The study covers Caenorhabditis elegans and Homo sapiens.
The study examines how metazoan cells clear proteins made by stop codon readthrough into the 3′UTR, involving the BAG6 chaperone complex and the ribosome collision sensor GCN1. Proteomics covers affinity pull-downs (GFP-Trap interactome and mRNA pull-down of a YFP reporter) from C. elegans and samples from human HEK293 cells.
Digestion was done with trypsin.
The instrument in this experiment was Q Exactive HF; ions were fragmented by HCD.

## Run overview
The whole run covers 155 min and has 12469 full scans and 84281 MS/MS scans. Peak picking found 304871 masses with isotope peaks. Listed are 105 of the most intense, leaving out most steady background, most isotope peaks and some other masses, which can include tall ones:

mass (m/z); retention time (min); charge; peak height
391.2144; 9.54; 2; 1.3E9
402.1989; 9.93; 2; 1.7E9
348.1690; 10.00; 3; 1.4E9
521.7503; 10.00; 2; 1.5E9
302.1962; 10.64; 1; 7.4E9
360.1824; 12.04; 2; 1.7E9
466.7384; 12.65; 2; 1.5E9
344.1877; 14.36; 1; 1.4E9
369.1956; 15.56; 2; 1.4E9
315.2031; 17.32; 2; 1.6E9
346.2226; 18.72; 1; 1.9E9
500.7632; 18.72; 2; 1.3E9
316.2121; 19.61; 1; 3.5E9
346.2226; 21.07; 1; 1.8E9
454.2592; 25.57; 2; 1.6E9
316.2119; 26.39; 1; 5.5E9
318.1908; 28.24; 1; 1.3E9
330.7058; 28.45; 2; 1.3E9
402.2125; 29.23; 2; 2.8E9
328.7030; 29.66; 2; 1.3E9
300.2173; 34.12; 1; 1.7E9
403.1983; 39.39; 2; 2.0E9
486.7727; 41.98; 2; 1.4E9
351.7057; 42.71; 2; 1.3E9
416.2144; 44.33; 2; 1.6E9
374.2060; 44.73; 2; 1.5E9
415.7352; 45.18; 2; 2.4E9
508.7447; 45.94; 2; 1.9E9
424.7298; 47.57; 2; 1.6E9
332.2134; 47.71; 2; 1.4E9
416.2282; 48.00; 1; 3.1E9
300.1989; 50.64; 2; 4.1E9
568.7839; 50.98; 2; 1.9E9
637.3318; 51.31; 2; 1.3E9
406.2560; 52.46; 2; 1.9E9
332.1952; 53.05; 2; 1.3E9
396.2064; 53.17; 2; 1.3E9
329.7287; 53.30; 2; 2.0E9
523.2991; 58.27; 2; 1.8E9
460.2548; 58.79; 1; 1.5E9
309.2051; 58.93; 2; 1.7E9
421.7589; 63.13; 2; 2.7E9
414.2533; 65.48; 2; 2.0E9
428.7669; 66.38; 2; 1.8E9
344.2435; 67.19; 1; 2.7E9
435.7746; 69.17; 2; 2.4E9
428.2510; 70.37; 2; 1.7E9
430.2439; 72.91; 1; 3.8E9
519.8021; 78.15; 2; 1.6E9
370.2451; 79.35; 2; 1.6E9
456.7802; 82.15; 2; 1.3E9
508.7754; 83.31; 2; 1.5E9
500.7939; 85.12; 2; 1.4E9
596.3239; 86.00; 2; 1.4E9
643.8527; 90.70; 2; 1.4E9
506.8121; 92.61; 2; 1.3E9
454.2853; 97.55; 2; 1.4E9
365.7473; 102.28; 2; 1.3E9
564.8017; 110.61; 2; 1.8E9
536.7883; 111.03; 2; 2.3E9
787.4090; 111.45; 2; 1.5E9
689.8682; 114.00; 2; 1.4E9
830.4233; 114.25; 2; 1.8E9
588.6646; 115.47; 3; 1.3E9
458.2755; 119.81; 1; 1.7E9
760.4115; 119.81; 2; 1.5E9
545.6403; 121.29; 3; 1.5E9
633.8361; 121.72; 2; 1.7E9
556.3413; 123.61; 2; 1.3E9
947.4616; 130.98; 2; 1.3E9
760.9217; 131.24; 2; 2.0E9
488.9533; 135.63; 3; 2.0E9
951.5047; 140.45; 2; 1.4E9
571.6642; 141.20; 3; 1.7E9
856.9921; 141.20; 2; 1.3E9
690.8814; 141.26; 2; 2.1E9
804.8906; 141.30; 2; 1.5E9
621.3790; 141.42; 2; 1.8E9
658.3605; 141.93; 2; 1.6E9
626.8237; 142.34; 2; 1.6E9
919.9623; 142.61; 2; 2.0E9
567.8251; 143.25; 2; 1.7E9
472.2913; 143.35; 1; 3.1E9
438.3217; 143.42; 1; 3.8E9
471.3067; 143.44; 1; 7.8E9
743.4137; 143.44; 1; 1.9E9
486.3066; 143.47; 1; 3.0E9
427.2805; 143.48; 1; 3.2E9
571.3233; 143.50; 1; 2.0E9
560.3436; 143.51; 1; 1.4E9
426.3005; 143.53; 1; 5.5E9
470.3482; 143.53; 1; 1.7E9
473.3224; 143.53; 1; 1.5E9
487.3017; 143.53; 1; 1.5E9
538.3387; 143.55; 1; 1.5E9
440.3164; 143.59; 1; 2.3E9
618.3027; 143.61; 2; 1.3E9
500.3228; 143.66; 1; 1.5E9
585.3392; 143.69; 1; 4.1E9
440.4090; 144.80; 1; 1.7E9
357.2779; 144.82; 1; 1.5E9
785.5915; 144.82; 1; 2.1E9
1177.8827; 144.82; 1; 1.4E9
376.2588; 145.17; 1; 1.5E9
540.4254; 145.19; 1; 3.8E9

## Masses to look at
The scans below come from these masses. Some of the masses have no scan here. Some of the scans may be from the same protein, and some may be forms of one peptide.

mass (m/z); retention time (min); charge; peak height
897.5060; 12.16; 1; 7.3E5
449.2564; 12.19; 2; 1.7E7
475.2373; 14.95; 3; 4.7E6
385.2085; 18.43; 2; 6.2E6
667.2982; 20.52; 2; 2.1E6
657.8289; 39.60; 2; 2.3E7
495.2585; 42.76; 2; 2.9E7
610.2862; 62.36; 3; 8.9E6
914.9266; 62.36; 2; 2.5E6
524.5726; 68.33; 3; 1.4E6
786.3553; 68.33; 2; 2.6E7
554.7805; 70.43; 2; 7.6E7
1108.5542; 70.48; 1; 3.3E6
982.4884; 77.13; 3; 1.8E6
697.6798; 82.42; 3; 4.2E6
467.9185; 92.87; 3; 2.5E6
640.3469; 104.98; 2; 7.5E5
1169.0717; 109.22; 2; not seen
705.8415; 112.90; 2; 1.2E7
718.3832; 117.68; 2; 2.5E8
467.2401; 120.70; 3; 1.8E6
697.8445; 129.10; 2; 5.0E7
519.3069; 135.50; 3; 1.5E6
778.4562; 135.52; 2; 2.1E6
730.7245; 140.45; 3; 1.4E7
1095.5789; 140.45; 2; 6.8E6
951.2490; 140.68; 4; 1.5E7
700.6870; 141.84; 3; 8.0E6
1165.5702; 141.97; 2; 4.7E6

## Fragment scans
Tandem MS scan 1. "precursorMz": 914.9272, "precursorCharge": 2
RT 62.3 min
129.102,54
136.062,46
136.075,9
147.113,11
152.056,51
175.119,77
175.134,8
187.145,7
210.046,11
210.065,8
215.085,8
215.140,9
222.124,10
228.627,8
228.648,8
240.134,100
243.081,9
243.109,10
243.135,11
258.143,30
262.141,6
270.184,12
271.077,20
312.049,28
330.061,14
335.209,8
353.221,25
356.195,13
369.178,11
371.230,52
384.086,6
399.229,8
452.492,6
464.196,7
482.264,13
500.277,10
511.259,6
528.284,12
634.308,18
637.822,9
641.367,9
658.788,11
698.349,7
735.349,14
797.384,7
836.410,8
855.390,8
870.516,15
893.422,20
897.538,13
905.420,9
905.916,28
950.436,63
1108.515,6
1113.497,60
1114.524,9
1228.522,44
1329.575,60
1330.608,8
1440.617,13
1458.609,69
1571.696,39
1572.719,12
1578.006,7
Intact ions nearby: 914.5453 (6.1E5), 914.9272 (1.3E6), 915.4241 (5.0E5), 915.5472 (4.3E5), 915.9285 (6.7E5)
Peak identities:
  240.134 b2-H2O
  175.119 y1
  1458.609 y13
  950.436 y9
  1113.497 y10
  1329.575 y12
  371.230 b3
  1228.522 y11
  1571.696 y14
  258.143 b2
  905.916 precursor-H2O 2+
  353.221 b3-H2O
  893.422 y8
  634.308 y5
  735.349 y6
  482.264 b4-H2O
  1440.617 y13-H2O
  243.135 internal IE
  500.277 b4
  136.075 Imm-Y
  215.140 internal IE-CO
  836.410 y7
  464.196 y3
  698.349 b6-H2O
Candidate peptides:
1) EKIETDYGGTTGLC(+57.02)ER	very strong
From: Calcium-transporting ATPase (mca-3, O76832)

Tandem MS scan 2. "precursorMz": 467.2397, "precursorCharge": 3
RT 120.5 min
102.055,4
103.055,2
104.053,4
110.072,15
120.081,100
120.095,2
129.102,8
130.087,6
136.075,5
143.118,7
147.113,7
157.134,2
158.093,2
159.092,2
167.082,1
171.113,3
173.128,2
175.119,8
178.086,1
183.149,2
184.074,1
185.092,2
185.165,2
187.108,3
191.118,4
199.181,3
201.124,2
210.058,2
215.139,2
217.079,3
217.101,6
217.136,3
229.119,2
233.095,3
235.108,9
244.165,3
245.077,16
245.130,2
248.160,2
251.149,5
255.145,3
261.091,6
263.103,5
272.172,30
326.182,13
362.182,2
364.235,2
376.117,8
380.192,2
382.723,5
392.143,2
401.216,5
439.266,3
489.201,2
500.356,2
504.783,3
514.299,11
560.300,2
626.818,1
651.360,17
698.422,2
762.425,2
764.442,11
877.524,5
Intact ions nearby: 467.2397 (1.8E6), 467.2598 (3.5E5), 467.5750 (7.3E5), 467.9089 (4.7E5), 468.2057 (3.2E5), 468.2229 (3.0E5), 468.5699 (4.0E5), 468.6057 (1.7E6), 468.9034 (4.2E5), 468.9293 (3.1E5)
Peak identities:
  120.081 Imm-F
  272.172 y2
  651.360 y5
  245.077 internal DE
  110.072 Imm-H
  326.182 y5 2+
  514.299 y4
  764.442 y6
  235.108 a2
  175.119 y1
  376.117 internal DEM
  261.091 internal EM
  263.103 b2
  382.723 y6 2+
  251.149 internal LH
  877.524 y7
  401.216 y3
  104.053 Imm-M
  102.055 Imm-E
  217.136 internal ML-CO
  233.095 internal EM-CO
  504.783 y8 2+
  439.266 y7 2+
  255.145 y2-NH3
  364.235 internal LLH
  560.300 y9-H2O 2+
  362.182 internal HLE-H2O
  392.143 b3
  380.192 internal HLE
  489.201 internal DEML
  158.093 y1-NH3
  245.130 internal ML
  626.818 y10 2+
Candidate peptides:
1) FDEMLLHLEPR	very strong
From: Uncharacterized protein C45G9.5 (C45G9.5, Q09278)

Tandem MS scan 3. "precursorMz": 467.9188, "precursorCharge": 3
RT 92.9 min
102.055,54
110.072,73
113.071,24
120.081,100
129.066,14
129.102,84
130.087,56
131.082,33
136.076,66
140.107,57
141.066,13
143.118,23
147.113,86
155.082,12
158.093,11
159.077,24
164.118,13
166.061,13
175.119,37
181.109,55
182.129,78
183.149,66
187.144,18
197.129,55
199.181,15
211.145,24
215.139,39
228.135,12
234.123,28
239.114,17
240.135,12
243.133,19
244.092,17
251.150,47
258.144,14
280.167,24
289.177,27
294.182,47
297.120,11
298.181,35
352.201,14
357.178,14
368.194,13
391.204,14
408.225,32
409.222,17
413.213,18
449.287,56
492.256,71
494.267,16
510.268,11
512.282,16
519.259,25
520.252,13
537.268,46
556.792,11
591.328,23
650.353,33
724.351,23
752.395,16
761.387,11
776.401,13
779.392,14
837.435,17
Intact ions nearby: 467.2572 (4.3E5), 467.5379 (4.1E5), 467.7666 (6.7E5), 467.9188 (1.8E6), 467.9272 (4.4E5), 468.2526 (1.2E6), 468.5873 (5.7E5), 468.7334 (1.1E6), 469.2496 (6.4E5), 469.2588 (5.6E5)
Peak identities:
  120.081 Imm-F
  147.113 y1
  129.102 y1-H2O
  110.072 Imm-H
  492.256 b5-H2O
  130.087 y1-NH3
  102.055 Imm-E
  294.182 y2
  537.268 y4
  650.353 y5
  131.082 a2
  408.225 y3
  519.259 y4-H2O
  159.077 b2
  409.222 b4
  752.395 b7
  352.201 internal TLH
  779.392 y6
  357.178 internal IEN
  141.066 b2-H2O
  556.792 y9-H2O 2+
  761.387 y6-H2O
  510.268 b5
Candidate peptides:
1) GTLHTLEIENFK	very strong
From: Structural maintenance of chromosomes protein 1 (him-1, O01789)

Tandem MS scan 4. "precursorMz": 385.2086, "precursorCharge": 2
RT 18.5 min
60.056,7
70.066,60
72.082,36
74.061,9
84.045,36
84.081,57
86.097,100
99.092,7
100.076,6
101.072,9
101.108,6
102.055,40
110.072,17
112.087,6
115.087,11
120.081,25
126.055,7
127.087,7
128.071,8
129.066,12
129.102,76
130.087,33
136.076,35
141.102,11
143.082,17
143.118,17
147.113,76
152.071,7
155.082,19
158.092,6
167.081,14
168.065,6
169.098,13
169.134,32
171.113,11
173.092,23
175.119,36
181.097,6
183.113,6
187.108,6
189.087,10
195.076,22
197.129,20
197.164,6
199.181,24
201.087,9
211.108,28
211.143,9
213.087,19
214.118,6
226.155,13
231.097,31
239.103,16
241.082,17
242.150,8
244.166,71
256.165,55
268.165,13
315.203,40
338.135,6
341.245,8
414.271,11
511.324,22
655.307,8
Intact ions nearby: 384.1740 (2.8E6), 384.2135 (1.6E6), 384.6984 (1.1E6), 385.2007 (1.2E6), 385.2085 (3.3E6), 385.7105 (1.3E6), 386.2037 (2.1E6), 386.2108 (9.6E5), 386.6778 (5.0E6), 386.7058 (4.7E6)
Peak identities:
  129.102 y1-H2O
  147.113 y1
  244.166 y2
  70.066 Imm-P
  84.081 Imm-K-NH3
  256.165 y5 2+
  315.203 y3
  102.055 a1
  84.045 Imm-E-H2O
  72.082 Imm-V
  130.087 y1-NH3
  231.097 a2
  511.324 y5
  241.082 b2-H2O
  226.155 y2-H2O
  268.165 internal PVA
  414.271 y4
  338.135 b3-H2O
  101.108 Imm-K
Candidate peptides:
1) EEPVAPK	strong
From: Uncharacterized protein (CELE_Y53F4A.2, Q9NAC9)

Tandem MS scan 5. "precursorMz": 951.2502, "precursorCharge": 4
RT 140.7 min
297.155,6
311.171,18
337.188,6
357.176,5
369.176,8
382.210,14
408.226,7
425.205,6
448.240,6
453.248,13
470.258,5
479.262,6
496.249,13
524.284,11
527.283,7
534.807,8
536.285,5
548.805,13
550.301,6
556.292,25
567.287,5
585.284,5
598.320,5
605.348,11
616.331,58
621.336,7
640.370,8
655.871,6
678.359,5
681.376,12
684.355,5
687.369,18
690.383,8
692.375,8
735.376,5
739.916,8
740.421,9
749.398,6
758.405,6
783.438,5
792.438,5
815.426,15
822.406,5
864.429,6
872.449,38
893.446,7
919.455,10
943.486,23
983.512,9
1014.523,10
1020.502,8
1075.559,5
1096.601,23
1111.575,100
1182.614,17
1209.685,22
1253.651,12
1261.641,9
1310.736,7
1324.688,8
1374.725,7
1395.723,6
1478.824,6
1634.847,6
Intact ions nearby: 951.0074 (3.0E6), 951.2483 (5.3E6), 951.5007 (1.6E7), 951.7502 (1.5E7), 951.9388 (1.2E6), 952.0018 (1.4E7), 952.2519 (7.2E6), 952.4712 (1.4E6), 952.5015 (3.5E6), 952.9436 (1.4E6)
Peak identities: no ion series assigned
Candidate peptides: not identified

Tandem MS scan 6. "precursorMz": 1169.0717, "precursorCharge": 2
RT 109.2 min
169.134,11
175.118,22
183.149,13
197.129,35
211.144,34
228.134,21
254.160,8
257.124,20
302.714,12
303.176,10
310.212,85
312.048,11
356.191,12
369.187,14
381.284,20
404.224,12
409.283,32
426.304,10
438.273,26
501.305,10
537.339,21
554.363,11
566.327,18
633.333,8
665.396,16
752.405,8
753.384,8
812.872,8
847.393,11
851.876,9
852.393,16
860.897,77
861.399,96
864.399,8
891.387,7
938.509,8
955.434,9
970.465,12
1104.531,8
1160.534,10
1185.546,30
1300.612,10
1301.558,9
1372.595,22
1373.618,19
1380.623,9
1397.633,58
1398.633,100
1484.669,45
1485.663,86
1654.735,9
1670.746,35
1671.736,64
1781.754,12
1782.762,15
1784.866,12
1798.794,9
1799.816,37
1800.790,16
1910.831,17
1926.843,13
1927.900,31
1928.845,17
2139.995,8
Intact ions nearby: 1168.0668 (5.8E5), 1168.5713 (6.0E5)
Peak identities:
  1398.633 y12 isotope
  1485.663 y13 isotope
  310.212 b3
  1671.736 y14 isotope
  1397.633 y12
  1484.669 y13
  197.129 b2
  1670.746 y14
  409.283 b4
  1185.546 y10
  438.273 internal PLVQ
  175.118 y1
  537.339 b5
  381.284 a4
  566.327 internal PLVQQ
  665.396 b6
  1782.762 y15-NH3 isotope
  1926.843 y16
  356.191 internal VQQ
  404.224 y3
  970.465 y8
  1781.754 y15-NH3
  169.134 a2
  303.176 y2
  1380.623 y12-NH3
  955.434 y16-NH3 2+
  1798.794 y15
  633.333 y5
  752.405 internal PLVQQW
  938.509 b8
  891.387 y15-NH3 2+
Candidate peptides:
1) VPLVQQWSPDTNSSYTQTQR via the M+2 peak	very strong
From: Calcium-transporting ATPase (mca-3, O76832)

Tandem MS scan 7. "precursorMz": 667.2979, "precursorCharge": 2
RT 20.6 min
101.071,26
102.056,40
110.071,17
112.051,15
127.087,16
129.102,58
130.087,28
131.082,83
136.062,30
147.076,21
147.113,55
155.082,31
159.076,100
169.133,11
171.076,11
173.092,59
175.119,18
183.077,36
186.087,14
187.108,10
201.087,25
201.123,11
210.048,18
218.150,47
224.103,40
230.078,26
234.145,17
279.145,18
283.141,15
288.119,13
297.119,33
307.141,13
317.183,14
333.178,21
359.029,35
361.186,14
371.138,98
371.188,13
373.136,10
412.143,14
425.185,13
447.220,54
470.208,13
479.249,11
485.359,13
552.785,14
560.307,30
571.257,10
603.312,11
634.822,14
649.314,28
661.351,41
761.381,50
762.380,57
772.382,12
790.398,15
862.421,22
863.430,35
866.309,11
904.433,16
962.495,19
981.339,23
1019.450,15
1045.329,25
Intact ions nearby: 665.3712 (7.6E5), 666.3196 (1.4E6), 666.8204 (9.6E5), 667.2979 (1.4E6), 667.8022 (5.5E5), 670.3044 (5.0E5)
Peak identities:
  173.092 a2
  129.102 y1-H2O
  147.113 y1
  447.220 y4
  218.150 y2
  661.351 y6
  102.056 a1
  183.077 b2-H2O
  297.119 b3-H2O
  560.307 y5
  130.087 y1-NH3
  201.087 b2
  333.178 y3
  904.433 y8
  790.398 y7
  412.143 b4-H2O
  772.382 y7-H2O
  201.123 y2-NH3
Candidate peptides:
1) EANDNETINDAK	very strong
From: Uncharacterized protein (CELE_T07E3.2, Q22313)

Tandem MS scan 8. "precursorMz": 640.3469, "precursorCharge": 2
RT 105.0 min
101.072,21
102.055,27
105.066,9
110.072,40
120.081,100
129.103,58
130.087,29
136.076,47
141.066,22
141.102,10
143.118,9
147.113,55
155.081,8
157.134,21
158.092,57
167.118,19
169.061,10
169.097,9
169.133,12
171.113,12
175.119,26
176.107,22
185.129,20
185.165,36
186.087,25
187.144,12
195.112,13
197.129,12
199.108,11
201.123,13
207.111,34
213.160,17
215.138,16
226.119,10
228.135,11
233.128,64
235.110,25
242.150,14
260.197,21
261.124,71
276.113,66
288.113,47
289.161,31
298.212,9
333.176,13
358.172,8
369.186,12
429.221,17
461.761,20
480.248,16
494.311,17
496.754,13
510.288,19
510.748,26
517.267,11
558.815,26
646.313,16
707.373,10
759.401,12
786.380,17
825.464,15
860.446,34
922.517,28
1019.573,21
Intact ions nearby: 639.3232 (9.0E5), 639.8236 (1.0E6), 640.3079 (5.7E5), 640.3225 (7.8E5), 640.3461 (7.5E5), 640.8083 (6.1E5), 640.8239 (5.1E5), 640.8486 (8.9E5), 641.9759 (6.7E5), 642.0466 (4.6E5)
Peak identities: no ion series assigned
Candidate peptides: unknown

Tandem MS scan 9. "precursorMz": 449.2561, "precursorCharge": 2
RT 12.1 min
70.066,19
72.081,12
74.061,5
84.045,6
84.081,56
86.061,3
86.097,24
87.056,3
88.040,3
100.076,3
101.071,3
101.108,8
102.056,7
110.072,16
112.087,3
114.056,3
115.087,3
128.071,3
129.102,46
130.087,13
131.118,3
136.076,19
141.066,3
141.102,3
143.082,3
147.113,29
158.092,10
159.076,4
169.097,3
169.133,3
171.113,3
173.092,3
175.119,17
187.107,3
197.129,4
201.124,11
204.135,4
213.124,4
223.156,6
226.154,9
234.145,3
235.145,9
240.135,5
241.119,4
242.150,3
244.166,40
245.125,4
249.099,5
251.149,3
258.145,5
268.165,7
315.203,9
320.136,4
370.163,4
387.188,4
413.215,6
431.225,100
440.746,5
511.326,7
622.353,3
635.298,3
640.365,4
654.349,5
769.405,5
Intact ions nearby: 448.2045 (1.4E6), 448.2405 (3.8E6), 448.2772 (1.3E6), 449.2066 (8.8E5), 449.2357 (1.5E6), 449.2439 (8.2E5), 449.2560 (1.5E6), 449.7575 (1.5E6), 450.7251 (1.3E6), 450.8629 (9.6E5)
Relative to scan 4, the neutral mass is about 128.10 Da heavier. The peaks in common include scan 4's y1, y2, y3 and y5.
Peak identities:
  84.081 Imm-K-NH3
  129.102 y1-H2O
  244.166 y2
  147.113 y1
  70.066 Imm-P
  130.087 y1-NH3
  72.081 Imm-V
  226.154 y2-H2O
  315.203 y3
  101.108 a1
  268.165 internal PVA
  102.056 Imm-E
  511.326 y5
  84.045 Imm-E-H2O
  769.405 y7
  654.349 b6
  240.135 b2-H2O
  440.746 precursor-NH3 2+
  258.145 b2
  370.163 b3-NH3
  387.188 b3
  640.365 y6
  241.119 b2-NH3
  622.353 y6-H2O
Candidate peptides:
1) KEEPVAPK	very strong
From: Uncharacterized protein (CELE_Y53F4A.2, Q9NAC9)

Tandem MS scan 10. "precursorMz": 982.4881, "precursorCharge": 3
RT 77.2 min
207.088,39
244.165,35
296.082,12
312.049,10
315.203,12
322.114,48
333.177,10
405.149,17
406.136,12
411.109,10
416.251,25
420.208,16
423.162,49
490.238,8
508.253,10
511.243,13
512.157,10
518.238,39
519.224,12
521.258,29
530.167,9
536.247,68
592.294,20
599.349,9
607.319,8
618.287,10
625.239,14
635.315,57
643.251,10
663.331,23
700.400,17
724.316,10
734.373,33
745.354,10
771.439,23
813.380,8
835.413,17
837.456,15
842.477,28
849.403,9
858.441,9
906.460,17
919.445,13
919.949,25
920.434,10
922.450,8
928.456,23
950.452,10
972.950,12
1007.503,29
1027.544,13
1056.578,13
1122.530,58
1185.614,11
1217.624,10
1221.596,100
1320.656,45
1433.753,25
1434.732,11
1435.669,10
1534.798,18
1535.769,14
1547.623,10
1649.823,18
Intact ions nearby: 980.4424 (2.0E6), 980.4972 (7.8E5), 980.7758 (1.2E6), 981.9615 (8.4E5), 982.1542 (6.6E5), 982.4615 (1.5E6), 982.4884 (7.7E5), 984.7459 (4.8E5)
Peak identities:
  244.165 y2
  842.477 y10
  771.439 y9
  700.400 y8
  1056.578 b10
  1027.544 y12
  511.243 b5
  315.203 y3
  1185.614 b11
  1217.624 y26 2+
  745.354 b7
  950.452 b19-H2O 2+
  599.349 y7
  858.441 b8
Candidate peptides:
1) TPSPQPHIVVEN(+0.98)GTSSGNNGQAATAAAAAPK via the M+1 peak	weak
2) TPSPQPHIVVENGTSSGNN(+0.98)GQAATAAAAAPK via the M+1 peak	very weak
3) TPSPQPHIVVENGTSSGN(+0.98)NGQAATAAAAAPK via the M+1 peak	very weak
From: Calcium-transporting ATPase (mca-3, O76832)

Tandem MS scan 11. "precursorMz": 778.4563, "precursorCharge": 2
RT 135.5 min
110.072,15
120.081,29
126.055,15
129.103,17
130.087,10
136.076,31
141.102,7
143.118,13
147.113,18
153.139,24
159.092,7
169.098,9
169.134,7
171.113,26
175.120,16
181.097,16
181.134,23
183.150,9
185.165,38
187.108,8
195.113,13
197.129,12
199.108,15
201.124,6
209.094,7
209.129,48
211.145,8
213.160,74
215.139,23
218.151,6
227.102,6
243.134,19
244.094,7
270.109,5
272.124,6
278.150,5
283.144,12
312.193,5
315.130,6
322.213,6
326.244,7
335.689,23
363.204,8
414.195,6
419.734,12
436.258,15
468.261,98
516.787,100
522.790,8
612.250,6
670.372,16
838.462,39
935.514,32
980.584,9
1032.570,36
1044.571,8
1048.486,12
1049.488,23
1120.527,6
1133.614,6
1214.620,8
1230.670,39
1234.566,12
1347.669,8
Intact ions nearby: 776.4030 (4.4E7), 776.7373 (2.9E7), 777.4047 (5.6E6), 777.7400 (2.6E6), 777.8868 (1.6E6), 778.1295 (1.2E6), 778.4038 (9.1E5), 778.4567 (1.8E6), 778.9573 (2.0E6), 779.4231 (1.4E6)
Peak identities:
  516.787 y10 2+
  468.261 y9 2+
  213.160 b2
  1230.670 y12
  838.462 y8
  185.165 a2
  1032.570 y10
  935.514 y9
  171.113 internal VA
  181.097 internal PT-H2O
  670.372 y6
  175.120 y1
  199.108 internal PT
  195.113 internal PP
  143.118 internal VA-CO
  419.734 y8 2+
  169.098 internal PA
  183.150 internal IP-CO
  363.204 internal PPPA
  211.145 internal IP
  326.244 b3
  141.102 internal PA-CO
  1133.614 y11
  312.193 internal IPT
Candidate peptides:
1) IVIPTPPPAPPMVAR	very strong
From: Uncharacterized protein (CELE_T07E3.2, Q22313)

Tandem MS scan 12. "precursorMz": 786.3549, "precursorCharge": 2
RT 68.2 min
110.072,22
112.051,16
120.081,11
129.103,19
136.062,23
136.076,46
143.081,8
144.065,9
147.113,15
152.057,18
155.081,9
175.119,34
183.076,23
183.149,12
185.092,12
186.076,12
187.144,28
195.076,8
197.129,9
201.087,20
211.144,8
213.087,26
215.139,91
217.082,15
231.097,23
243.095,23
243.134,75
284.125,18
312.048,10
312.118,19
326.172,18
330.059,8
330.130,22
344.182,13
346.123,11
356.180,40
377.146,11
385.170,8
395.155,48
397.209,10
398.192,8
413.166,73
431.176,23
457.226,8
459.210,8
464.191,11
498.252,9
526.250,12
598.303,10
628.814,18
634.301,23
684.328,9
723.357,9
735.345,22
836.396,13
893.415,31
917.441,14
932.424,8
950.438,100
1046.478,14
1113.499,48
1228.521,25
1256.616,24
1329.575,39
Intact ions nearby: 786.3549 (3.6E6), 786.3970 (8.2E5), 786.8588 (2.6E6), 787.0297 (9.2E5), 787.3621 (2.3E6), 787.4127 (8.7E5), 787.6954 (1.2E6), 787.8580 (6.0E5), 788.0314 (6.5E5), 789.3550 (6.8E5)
Against scan 1, this peptide measures about 257.14 Da lighter. Shared peaks include that scan's y5, y6, y7, y8, y9, y10, y11 and y12. Shifted by that mass: scan 1's b4 to 243.134 (b2 here).
Peak identities:
  950.438 y9
  215.139 a2
  243.134 b2
  1113.499 y10
  136.076 Imm-Y
  1329.575 y12
  175.119 y1
  893.415 y8
  213.087 internal ET-H2O
  1228.521 y11
  231.097 internal ET
  634.301 y5
  735.345 y6
  326.172 b3-H2O
  217.082 internal TD
  836.396 y7
  344.182 b3
  464.191 y3
  346.123 internal ETD
  932.424 y9-H2O
  459.210 b4
Candidate peptides:
1) IETDYGGTTGLC(+57.02)ER	very strong
From: Calcium-transporting ATPase (mca-3, O76832)

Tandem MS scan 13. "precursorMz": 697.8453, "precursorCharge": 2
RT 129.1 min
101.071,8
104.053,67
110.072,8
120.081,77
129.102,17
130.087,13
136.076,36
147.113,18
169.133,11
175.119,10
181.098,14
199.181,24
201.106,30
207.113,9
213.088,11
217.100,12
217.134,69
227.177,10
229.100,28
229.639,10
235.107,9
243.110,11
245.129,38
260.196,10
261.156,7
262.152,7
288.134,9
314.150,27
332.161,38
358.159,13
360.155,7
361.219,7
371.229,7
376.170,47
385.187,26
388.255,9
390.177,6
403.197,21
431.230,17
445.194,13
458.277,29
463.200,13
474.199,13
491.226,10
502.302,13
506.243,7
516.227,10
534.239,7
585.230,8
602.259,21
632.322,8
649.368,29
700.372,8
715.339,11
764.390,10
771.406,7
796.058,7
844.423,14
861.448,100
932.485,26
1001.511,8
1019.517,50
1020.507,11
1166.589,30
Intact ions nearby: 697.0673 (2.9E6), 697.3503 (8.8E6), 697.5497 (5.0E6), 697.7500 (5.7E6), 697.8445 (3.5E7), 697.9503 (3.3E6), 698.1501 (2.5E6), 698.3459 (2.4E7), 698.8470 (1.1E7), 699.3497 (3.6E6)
Peak identities:
  861.448 y7
  120.081 Imm-F
  217.134 internal PF-CO
  104.053 Imm-M
  1019.517 y9
  376.170 b3
  332.161 internal PFS
  245.129 internal PF
  201.106 a2
  1166.589 y10
  649.368 y5
  229.100 b2
  314.150 internal PFS-H2O
  932.485 y8
  602.259 internal PDFNQ
  403.197 internal PFSA
  147.113 y1
  431.230 y7 2+
  129.102 y1-H2O
  844.423 y7-NH3
  502.302 y4
  474.199 internal PDFN
  130.087 y1-NH3
  358.159 b3-H2O
  463.200 b4
  445.194 b4-H2O
  217.100 internal FS-H2O
  243.110 internal NQ
  715.339 internal PDFNQL
  213.088 internal PD
  260.196 y2
  764.390 y6
  516.227 b5-H2O
  235.107 internal FS
  207.113 internal FS-CO
  388.255 y3
  1001.511 y9-H2O
  632.322 y11 2+
  101.071 Imm-Q
  534.239 b5
  371.229 y3-NH3
  360.155 internal PDF
  506.243 a5
  390.177 internal FNQ
Candidate peptides:
1) MPFSAPDFNQLK	very strong
From: Late endosomal/lysosomal adaptor and MAPK and MTOR activator 1 (CELE_Y45G5AL.1, Q8WTM0)

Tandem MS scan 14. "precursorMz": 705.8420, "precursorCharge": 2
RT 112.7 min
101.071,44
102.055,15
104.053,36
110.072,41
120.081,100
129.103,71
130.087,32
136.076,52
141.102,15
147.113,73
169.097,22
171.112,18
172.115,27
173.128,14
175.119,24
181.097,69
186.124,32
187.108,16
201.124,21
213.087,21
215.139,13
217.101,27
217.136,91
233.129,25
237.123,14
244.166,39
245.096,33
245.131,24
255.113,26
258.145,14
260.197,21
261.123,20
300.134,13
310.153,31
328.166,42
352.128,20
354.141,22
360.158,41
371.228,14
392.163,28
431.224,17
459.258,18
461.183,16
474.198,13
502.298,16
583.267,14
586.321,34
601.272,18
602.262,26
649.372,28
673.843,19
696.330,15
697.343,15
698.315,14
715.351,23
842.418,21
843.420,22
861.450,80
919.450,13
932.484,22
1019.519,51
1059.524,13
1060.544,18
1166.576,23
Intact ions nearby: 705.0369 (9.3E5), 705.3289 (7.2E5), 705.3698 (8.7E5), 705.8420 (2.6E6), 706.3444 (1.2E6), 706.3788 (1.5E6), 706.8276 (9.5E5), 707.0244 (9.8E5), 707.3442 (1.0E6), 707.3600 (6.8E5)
Relative to scan 13, this peptide measures about 15.99 Da heavier. Shared peaks include that scan's y2, y4, y5, y7, y7 2+, y8, y9 and y10. Shifted by that mass: scan 13's b2 to 245.096, b3 to 392.163.
Peak identities:
  120.081 Imm-F
  861.450 y7
  147.113 y1
  129.103 y1-H2O
  181.097 b2-CH4SO
  1019.519 y9
  101.071 Imm-Q
  328.166 b3-CH4SO
  360.158 internal PDF
  104.053 Imm-M
  245.096 b2
  130.087 y1-NH3
  392.163 b3
  649.372 y5
  217.101 a2
  1166.576 y10
  932.484 y8
  260.197 y2
  673.843 precursor-CH4SO 2+
  431.224 y7 2+
  502.298 y4
  461.183 b4-H2O
  371.228 y3-NH3
  698.315 b7-CH4SO
  474.198 internal PDFN
Candidate peptides:
1) M(+15.99)PFSAPDFNQLK	very strong
From: Late endosomal/lysosomal adaptor and MAPK and MTOR activator 1 (CELE_Y45G5AL.1, Q8WTM0)

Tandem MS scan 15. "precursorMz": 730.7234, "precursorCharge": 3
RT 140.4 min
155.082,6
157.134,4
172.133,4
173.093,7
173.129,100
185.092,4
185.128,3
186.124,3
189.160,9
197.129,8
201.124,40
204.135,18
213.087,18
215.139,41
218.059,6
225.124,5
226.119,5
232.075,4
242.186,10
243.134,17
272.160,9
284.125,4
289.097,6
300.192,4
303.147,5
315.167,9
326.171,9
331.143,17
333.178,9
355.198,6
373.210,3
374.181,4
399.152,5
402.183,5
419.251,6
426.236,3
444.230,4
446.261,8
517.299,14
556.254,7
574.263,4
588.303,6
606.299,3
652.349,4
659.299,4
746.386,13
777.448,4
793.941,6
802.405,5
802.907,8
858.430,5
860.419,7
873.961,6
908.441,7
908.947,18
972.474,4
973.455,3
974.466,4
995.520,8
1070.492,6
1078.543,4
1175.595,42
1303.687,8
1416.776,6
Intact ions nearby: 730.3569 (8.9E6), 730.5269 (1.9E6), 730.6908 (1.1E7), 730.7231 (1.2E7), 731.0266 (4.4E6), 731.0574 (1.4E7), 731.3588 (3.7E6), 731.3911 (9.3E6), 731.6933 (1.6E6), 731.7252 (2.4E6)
Peak identities:
  173.129 a2
  1175.595 y11
  215.139 internal LE-CO
  201.124 b2
  204.135 y2
  243.134 internal LE
  331.143 internal C(+57.02)GI
  517.299 y5
  242.186 internal LK
  315.167 y3-H2O
  333.178 y3
  272.160 b3
  446.261 y4
  995.520 y19 2+
  1303.687 y12
  173.093 internal AT
  155.082 internal PG
  1416.776 y13
  873.961 y16 2+
  289.097 internal AC(+57.02)G
  218.059 internal C(+57.02)G
  793.941 y15 2+
  355.198 b4-H2O
  588.303 y11 2+
  399.152 internal PGED
  402.183 internal AC(+57.02)GI
  225.124 internal LE-H2O
  232.075 internal AC(+57.02)
  652.349 y12 2+
  777.448 y7
  444.230 internal C(+57.02)GIL
  1078.543 y10
  284.125 internal PGE
  157.134 internal IA-CO
  185.128 internal IA
  426.236 b5-H2O
  186.124 y2-H2O
  373.210 b4
Candidate peptides:
1) SIATAC(+57.02)GILKPGEDFIALEGK	very strong
From: Calcium-transporting ATPase (mca-3, O76832)

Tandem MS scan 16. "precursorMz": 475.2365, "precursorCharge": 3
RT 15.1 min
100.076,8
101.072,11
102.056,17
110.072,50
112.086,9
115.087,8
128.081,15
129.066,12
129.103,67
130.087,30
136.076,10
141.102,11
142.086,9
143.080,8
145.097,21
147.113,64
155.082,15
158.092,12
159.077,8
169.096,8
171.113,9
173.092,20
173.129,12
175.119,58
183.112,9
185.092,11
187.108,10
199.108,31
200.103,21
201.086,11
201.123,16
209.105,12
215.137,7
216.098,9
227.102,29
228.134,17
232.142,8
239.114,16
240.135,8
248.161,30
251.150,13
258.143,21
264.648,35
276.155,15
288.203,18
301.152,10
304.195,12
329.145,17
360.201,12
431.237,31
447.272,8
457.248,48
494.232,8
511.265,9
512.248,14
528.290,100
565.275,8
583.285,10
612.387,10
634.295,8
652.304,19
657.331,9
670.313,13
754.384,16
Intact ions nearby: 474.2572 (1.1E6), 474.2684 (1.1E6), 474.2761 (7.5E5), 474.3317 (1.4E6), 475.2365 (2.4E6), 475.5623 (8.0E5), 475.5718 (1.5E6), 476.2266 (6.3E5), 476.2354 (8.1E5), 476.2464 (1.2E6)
Peak identities:
  528.290 y5
  175.119 y1
  110.072 Imm-H
  264.648 y5 2+
  431.237 y4
  652.304 b7-H2O
  102.056 Imm-E
  239.114 b2
  754.384 y7
  512.248 b5
  670.313 b7
  360.201 y3
  158.092 y1-NH3
  101.072 Imm-Q
  583.285 b6
  112.086 Imm-R-NH3
  511.265 y5-NH3
  657.331 y6
  565.275 b6-H2O
  494.232 b5-H2O
Candidate peptides:
1) HTTTAASPEPAGQR	very strong
From: Calcium-transporting ATPase (mca-3, O76832)

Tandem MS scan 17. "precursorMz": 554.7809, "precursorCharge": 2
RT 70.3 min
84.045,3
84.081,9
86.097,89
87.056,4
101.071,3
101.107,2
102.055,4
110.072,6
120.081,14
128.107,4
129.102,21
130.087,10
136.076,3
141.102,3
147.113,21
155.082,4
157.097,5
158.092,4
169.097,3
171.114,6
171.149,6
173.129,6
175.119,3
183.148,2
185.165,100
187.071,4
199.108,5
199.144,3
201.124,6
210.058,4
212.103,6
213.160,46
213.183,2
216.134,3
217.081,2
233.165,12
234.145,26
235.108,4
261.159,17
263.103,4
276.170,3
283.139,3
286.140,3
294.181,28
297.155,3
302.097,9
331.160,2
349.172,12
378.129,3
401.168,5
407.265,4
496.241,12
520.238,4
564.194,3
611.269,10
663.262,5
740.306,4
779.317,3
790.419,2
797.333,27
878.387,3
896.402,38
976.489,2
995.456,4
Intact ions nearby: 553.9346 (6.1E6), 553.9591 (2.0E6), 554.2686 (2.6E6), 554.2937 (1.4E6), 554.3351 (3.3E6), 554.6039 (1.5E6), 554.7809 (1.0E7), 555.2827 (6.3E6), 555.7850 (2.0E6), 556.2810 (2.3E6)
Peak identities:
  185.165 a2
  86.097 Imm-L/I
  213.160 b2
  896.402 y8
  797.333 y7
  234.145 y2
  129.102 y1-H2O
  147.113 y1
  120.081 Imm-F
  496.241 y4
  349.172 y3
  130.087 y1-NH3
  611.269 y5
  84.081 Imm-K-NH3
  302.097 internal GED
  171.149 internal VV-CO
  157.097 internal VG
  401.168 internal VGED
  187.071 internal GE
  740.306 y6
  102.055 Imm-E
  263.103 internal DF
  235.108 internal DF-CO
  216.134 y2-H2O
  378.129 internal DFD
  84.045 Imm-E-H2O
  199.144 internal VV
  779.317 y7-H2O
  878.387 y8-H2O
  286.140 internal VGE
  331.160 y3-H2O
  101.107 Imm-K
Candidate peptides:
1) IVVGEDFDSK	very strong
From: CSD domain-containing protein (cey-3, P91398)

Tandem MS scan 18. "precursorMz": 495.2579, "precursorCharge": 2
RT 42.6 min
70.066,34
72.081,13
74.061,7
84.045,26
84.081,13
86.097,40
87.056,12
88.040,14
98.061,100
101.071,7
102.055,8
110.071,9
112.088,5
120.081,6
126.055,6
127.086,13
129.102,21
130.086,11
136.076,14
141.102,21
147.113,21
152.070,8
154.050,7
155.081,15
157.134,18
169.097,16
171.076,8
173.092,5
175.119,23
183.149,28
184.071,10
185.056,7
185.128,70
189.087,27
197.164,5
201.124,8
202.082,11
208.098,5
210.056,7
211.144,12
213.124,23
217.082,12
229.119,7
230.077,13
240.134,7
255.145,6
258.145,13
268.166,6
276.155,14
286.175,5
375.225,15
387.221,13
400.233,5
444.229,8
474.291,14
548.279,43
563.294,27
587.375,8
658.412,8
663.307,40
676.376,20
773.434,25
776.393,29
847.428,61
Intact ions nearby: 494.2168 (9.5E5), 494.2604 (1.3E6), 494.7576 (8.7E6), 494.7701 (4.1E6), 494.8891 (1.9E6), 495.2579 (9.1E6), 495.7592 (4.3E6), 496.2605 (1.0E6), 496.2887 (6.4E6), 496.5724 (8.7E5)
Peak identities:
  86.097 Imm-L/I
  70.066 Imm-P
  189.087 a2
  563.294 y4
  84.045 Imm-E-H2O
  773.434 y6
  175.119 y1
  676.376 y5
  136.076 Imm-Y
  387.221 y6 2+
  217.082 b2
  102.055 Imm-E
  101.071 Imm-Q
  255.145 y2-NH3
  112.088 Imm-R-NH3
  400.233 y3
Candidate peptides:
1) SEPLYQPR	very strong
From: Uncharacterized protein C45G9.4 (C45G9.4, Q09505) (or a close relative)

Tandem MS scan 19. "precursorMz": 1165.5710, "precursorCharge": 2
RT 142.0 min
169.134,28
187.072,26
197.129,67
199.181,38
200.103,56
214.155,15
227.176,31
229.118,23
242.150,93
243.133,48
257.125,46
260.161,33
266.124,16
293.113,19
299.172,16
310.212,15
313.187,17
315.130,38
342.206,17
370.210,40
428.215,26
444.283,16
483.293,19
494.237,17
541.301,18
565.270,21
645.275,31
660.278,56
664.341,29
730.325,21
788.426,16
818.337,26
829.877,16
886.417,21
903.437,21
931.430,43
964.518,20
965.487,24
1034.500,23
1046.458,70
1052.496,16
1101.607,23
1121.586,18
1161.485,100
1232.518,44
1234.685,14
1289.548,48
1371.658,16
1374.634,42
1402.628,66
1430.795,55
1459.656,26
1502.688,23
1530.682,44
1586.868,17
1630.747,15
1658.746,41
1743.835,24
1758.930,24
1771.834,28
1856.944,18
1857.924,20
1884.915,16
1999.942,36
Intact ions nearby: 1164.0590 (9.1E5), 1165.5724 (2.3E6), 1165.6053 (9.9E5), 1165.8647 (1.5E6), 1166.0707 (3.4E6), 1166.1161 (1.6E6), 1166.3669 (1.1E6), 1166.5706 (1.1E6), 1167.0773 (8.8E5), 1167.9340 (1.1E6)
Peak identities:
  1161.485 b10
  242.150 y2-H2O
  1046.458 b9
  1402.628 b13
  660.278 b5
  200.103 internal AQ
  243.133 y2-NH3
  1289.548 b12
  257.125 internal GAQ
  1232.518 b11
  1530.682 b15
  931.430 b8
  1374.634 a13
  1658.746 b16
  370.210 internal LGAQ
  199.181 internal LI-CO
  315.130 internal DAQ
  1999.942 b19
  260.161 y2
  227.176 internal LI
  645.275 b12 2+
  1771.834 b17
  1459.656 b14
  187.072 internal DA
  428.215 y4-H2O
  1743.835 a17
  229.118 b2
  1502.688 a15
  730.325 b14 2+
  886.417 b17 2+
  903.437 a8
  541.301 y5-H2O
  313.187 y3-H2O
  829.877 b16 2+
  299.172 internal AGLG
  1884.915 b18
  1630.747 a16
Candidate peptides:
1) IDRC(+57.02)DSALDDAGLGAQLIDAQI	very strong
From: CSD domain-containing protein (cey-3, P91398)

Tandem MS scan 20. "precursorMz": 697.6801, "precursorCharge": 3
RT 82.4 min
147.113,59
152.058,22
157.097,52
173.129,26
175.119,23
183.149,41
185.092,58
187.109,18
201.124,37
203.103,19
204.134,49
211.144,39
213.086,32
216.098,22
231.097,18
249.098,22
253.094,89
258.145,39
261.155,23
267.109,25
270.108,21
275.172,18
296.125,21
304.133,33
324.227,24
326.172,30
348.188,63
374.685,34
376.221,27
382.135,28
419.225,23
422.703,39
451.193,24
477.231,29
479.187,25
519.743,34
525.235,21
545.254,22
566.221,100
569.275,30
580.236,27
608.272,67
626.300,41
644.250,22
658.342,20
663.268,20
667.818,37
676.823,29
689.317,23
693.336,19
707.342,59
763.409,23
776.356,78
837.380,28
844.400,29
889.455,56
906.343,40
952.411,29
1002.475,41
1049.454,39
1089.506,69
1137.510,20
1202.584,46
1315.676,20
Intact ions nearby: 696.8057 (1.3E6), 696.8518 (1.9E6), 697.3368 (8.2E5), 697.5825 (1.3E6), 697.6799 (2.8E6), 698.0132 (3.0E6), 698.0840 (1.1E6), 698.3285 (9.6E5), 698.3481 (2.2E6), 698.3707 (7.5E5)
Peak identities:
  566.221 b5
  253.094 internal HD
  776.356 b7
  1089.506 y11
  608.272 y6
  348.188 y4
  707.342 y7
  147.113 y1
  185.092 b2
  157.097 a2
  204.134 y2
  1202.584 y12
  183.149 internal PI-CO
  1002.475 y10
  422.703 y8 2+
  258.145 internal LSG
  211.144 internal PI
  201.124 internal LS
  213.086 internal DP
  326.172 internal DPI
  844.400 y8
  477.231 y5
  382.135 internal EHD
  173.129 internal LS-CO
  267.109 internal EH
  479.187 internal PEHD
  324.227 internal PII
  451.193 b4
  763.409 y15 2+
  545.254 y11 2+
  249.098 internal EH-H2O
  296.125 b3-H2O
  1315.676 y13
  663.268 b6
  658.342 y13 2+
  187.109 y2-NH3
Candidate peptides:
1) SPEHDPIILSGTHVMEGSGK	very strong
From: Calcium-transporting ATPase (mca-3, O76832)

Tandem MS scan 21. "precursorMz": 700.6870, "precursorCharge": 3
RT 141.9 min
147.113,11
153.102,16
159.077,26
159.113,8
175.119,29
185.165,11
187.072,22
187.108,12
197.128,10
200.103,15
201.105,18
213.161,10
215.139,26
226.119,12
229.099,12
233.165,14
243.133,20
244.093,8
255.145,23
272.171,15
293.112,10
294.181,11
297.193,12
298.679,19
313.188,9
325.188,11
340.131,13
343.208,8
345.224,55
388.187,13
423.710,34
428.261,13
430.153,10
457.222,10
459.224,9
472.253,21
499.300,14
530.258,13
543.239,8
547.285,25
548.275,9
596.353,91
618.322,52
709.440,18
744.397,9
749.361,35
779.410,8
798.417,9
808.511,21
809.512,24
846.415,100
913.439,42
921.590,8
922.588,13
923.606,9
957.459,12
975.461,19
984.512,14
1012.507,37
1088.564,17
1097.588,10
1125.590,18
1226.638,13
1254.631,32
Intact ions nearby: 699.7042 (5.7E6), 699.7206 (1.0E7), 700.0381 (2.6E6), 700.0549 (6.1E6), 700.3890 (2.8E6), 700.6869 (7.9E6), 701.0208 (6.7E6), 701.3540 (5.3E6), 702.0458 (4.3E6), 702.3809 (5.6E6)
Peak identities:
  846.415 y8
  345.224 y3
  618.322 y6
  913.439 b8
  1012.507 b9
  749.361 y7
  423.710 y8 2+
  1254.631 b11
  175.119 y1
  215.139 internal IE-CO
  159.077 a2
  547.285 y5
  187.072 b2
  243.133 internal IE
  975.461 y9
  201.105 internal PM-CO
  1125.590 b10
  984.512 a9
  1226.638 a11
  530.258 y5-NH3
  229.099 internal PM
  185.165 internal LV-CO
  430.153 b4
  457.222 b8 2+
  213.161 internal LV
  798.417 b7
  244.093 internal EN
  543.239 b5
  779.410 y14 2+
Candidate peptides:
1) DAENLVRDVIEPMASDGLR	very strong
From: Calcium-transporting ATPase (mca-3, O76832)

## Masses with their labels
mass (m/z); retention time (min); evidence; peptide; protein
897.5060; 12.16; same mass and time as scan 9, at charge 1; KEEPVAPK; Uncharacterized protein (Q9NAC9)
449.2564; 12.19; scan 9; KEEPVAPK; Uncharacterized protein (Q9NAC9)
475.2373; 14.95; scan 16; HTTTAASPEPAGQR; mca-3
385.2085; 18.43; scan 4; EEPVAPK; Uncharacterized protein (Q9NAC9)
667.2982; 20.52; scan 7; EANDNETINDAK; Uncharacterized protein (Q22313)
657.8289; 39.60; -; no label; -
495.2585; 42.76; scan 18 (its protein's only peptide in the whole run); SEPLYQPR; C45G9.4 (or a close relative) (rests on one peptide)
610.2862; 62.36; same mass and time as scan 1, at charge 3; EKIETDYGGTTGLC(+57.02)ER; mca-3
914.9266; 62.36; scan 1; EKIETDYGGTTGLC(+57.02)ER; mca-3
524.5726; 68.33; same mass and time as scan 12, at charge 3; IETDYGGTTGLC(+57.02)ER; mca-3
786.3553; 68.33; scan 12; IETDYGGTTGLC(+57.02)ER; mca-3
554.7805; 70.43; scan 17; IVVGEDFDSK; cey-3
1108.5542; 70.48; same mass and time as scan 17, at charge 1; IVVGEDFDSK; cey-3
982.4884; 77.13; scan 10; TPSPQPHIVVEN(+0.98)GTSSGNNGQAATAAAAAPK via the M+1 peak (uncertain); mca-3
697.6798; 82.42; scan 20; SPEHDPIILSGTHVMEGSGK; mca-3
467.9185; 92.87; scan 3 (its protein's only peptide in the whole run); GTLHTLEIENFK; him-1 (rests on one peptide)
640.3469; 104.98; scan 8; no label; -
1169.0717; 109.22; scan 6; VPLVQQWSPDTNSSYTQTQR via the M+2 peak; mca-3
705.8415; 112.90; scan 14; M(+15.99)PFSAPDFNQLK; Late endosomal/lysosomal adaptor and MAPK and MTOR activator 1 (Q8WTM0)
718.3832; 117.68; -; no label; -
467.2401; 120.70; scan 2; FDEMLLHLEPR; C45G9.5
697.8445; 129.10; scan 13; MPFSAPDFNQLK; Late endosomal/lysosomal adaptor and MAPK and MTOR activator 1 (Q8WTM0)
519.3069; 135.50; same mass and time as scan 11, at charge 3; IVIPTPPPAPPMVAR; Uncharacterized protein (Q22313)
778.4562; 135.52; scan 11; IVIPTPPPAPPMVAR; Uncharacterized protein (Q22313)
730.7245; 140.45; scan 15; SIATAC(+57.02)GILKPGEDFIALEGK; mca-3
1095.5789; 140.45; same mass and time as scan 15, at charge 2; SIATAC(+57.02)GILKPGEDFIALEGK; mca-3
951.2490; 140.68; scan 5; no label; -
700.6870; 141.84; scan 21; DAENLVRDVIEPMASDGLR; mca-3
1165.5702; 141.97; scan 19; IDRC(+57.02)DSALDDAGLGAQLIDAQI; cey-3

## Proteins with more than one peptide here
- Scans 1, 6, 10, 12, 15, 16, 20 and 21: 8 peptides of Calcium-transporting ATPase (mca-3, O76832). These scans cover residues 24-39, 223-242, 585-603, 685-705, 1120-1133, 1158-1188 and 1198-1217 of its 1237 residues.
- Scans 4 and 9: 2 peptides of Uncharacterized protein (CELE_Y53F4A.2, Q9NAC9). These scans cover residues 72-79 of its 93 residues.
- Scans 7 and 11: 2 peptides of Uncharacterized protein (CELE_T07E3.2, Q22313). These scans cover residues 55-81 of its 89 residues.
- Scans 17 and 19: 2 peptides of CSD domain-containing protein (cey-3, P91398). These scans cover residues 160-169 and 244-265 of its 265 residues.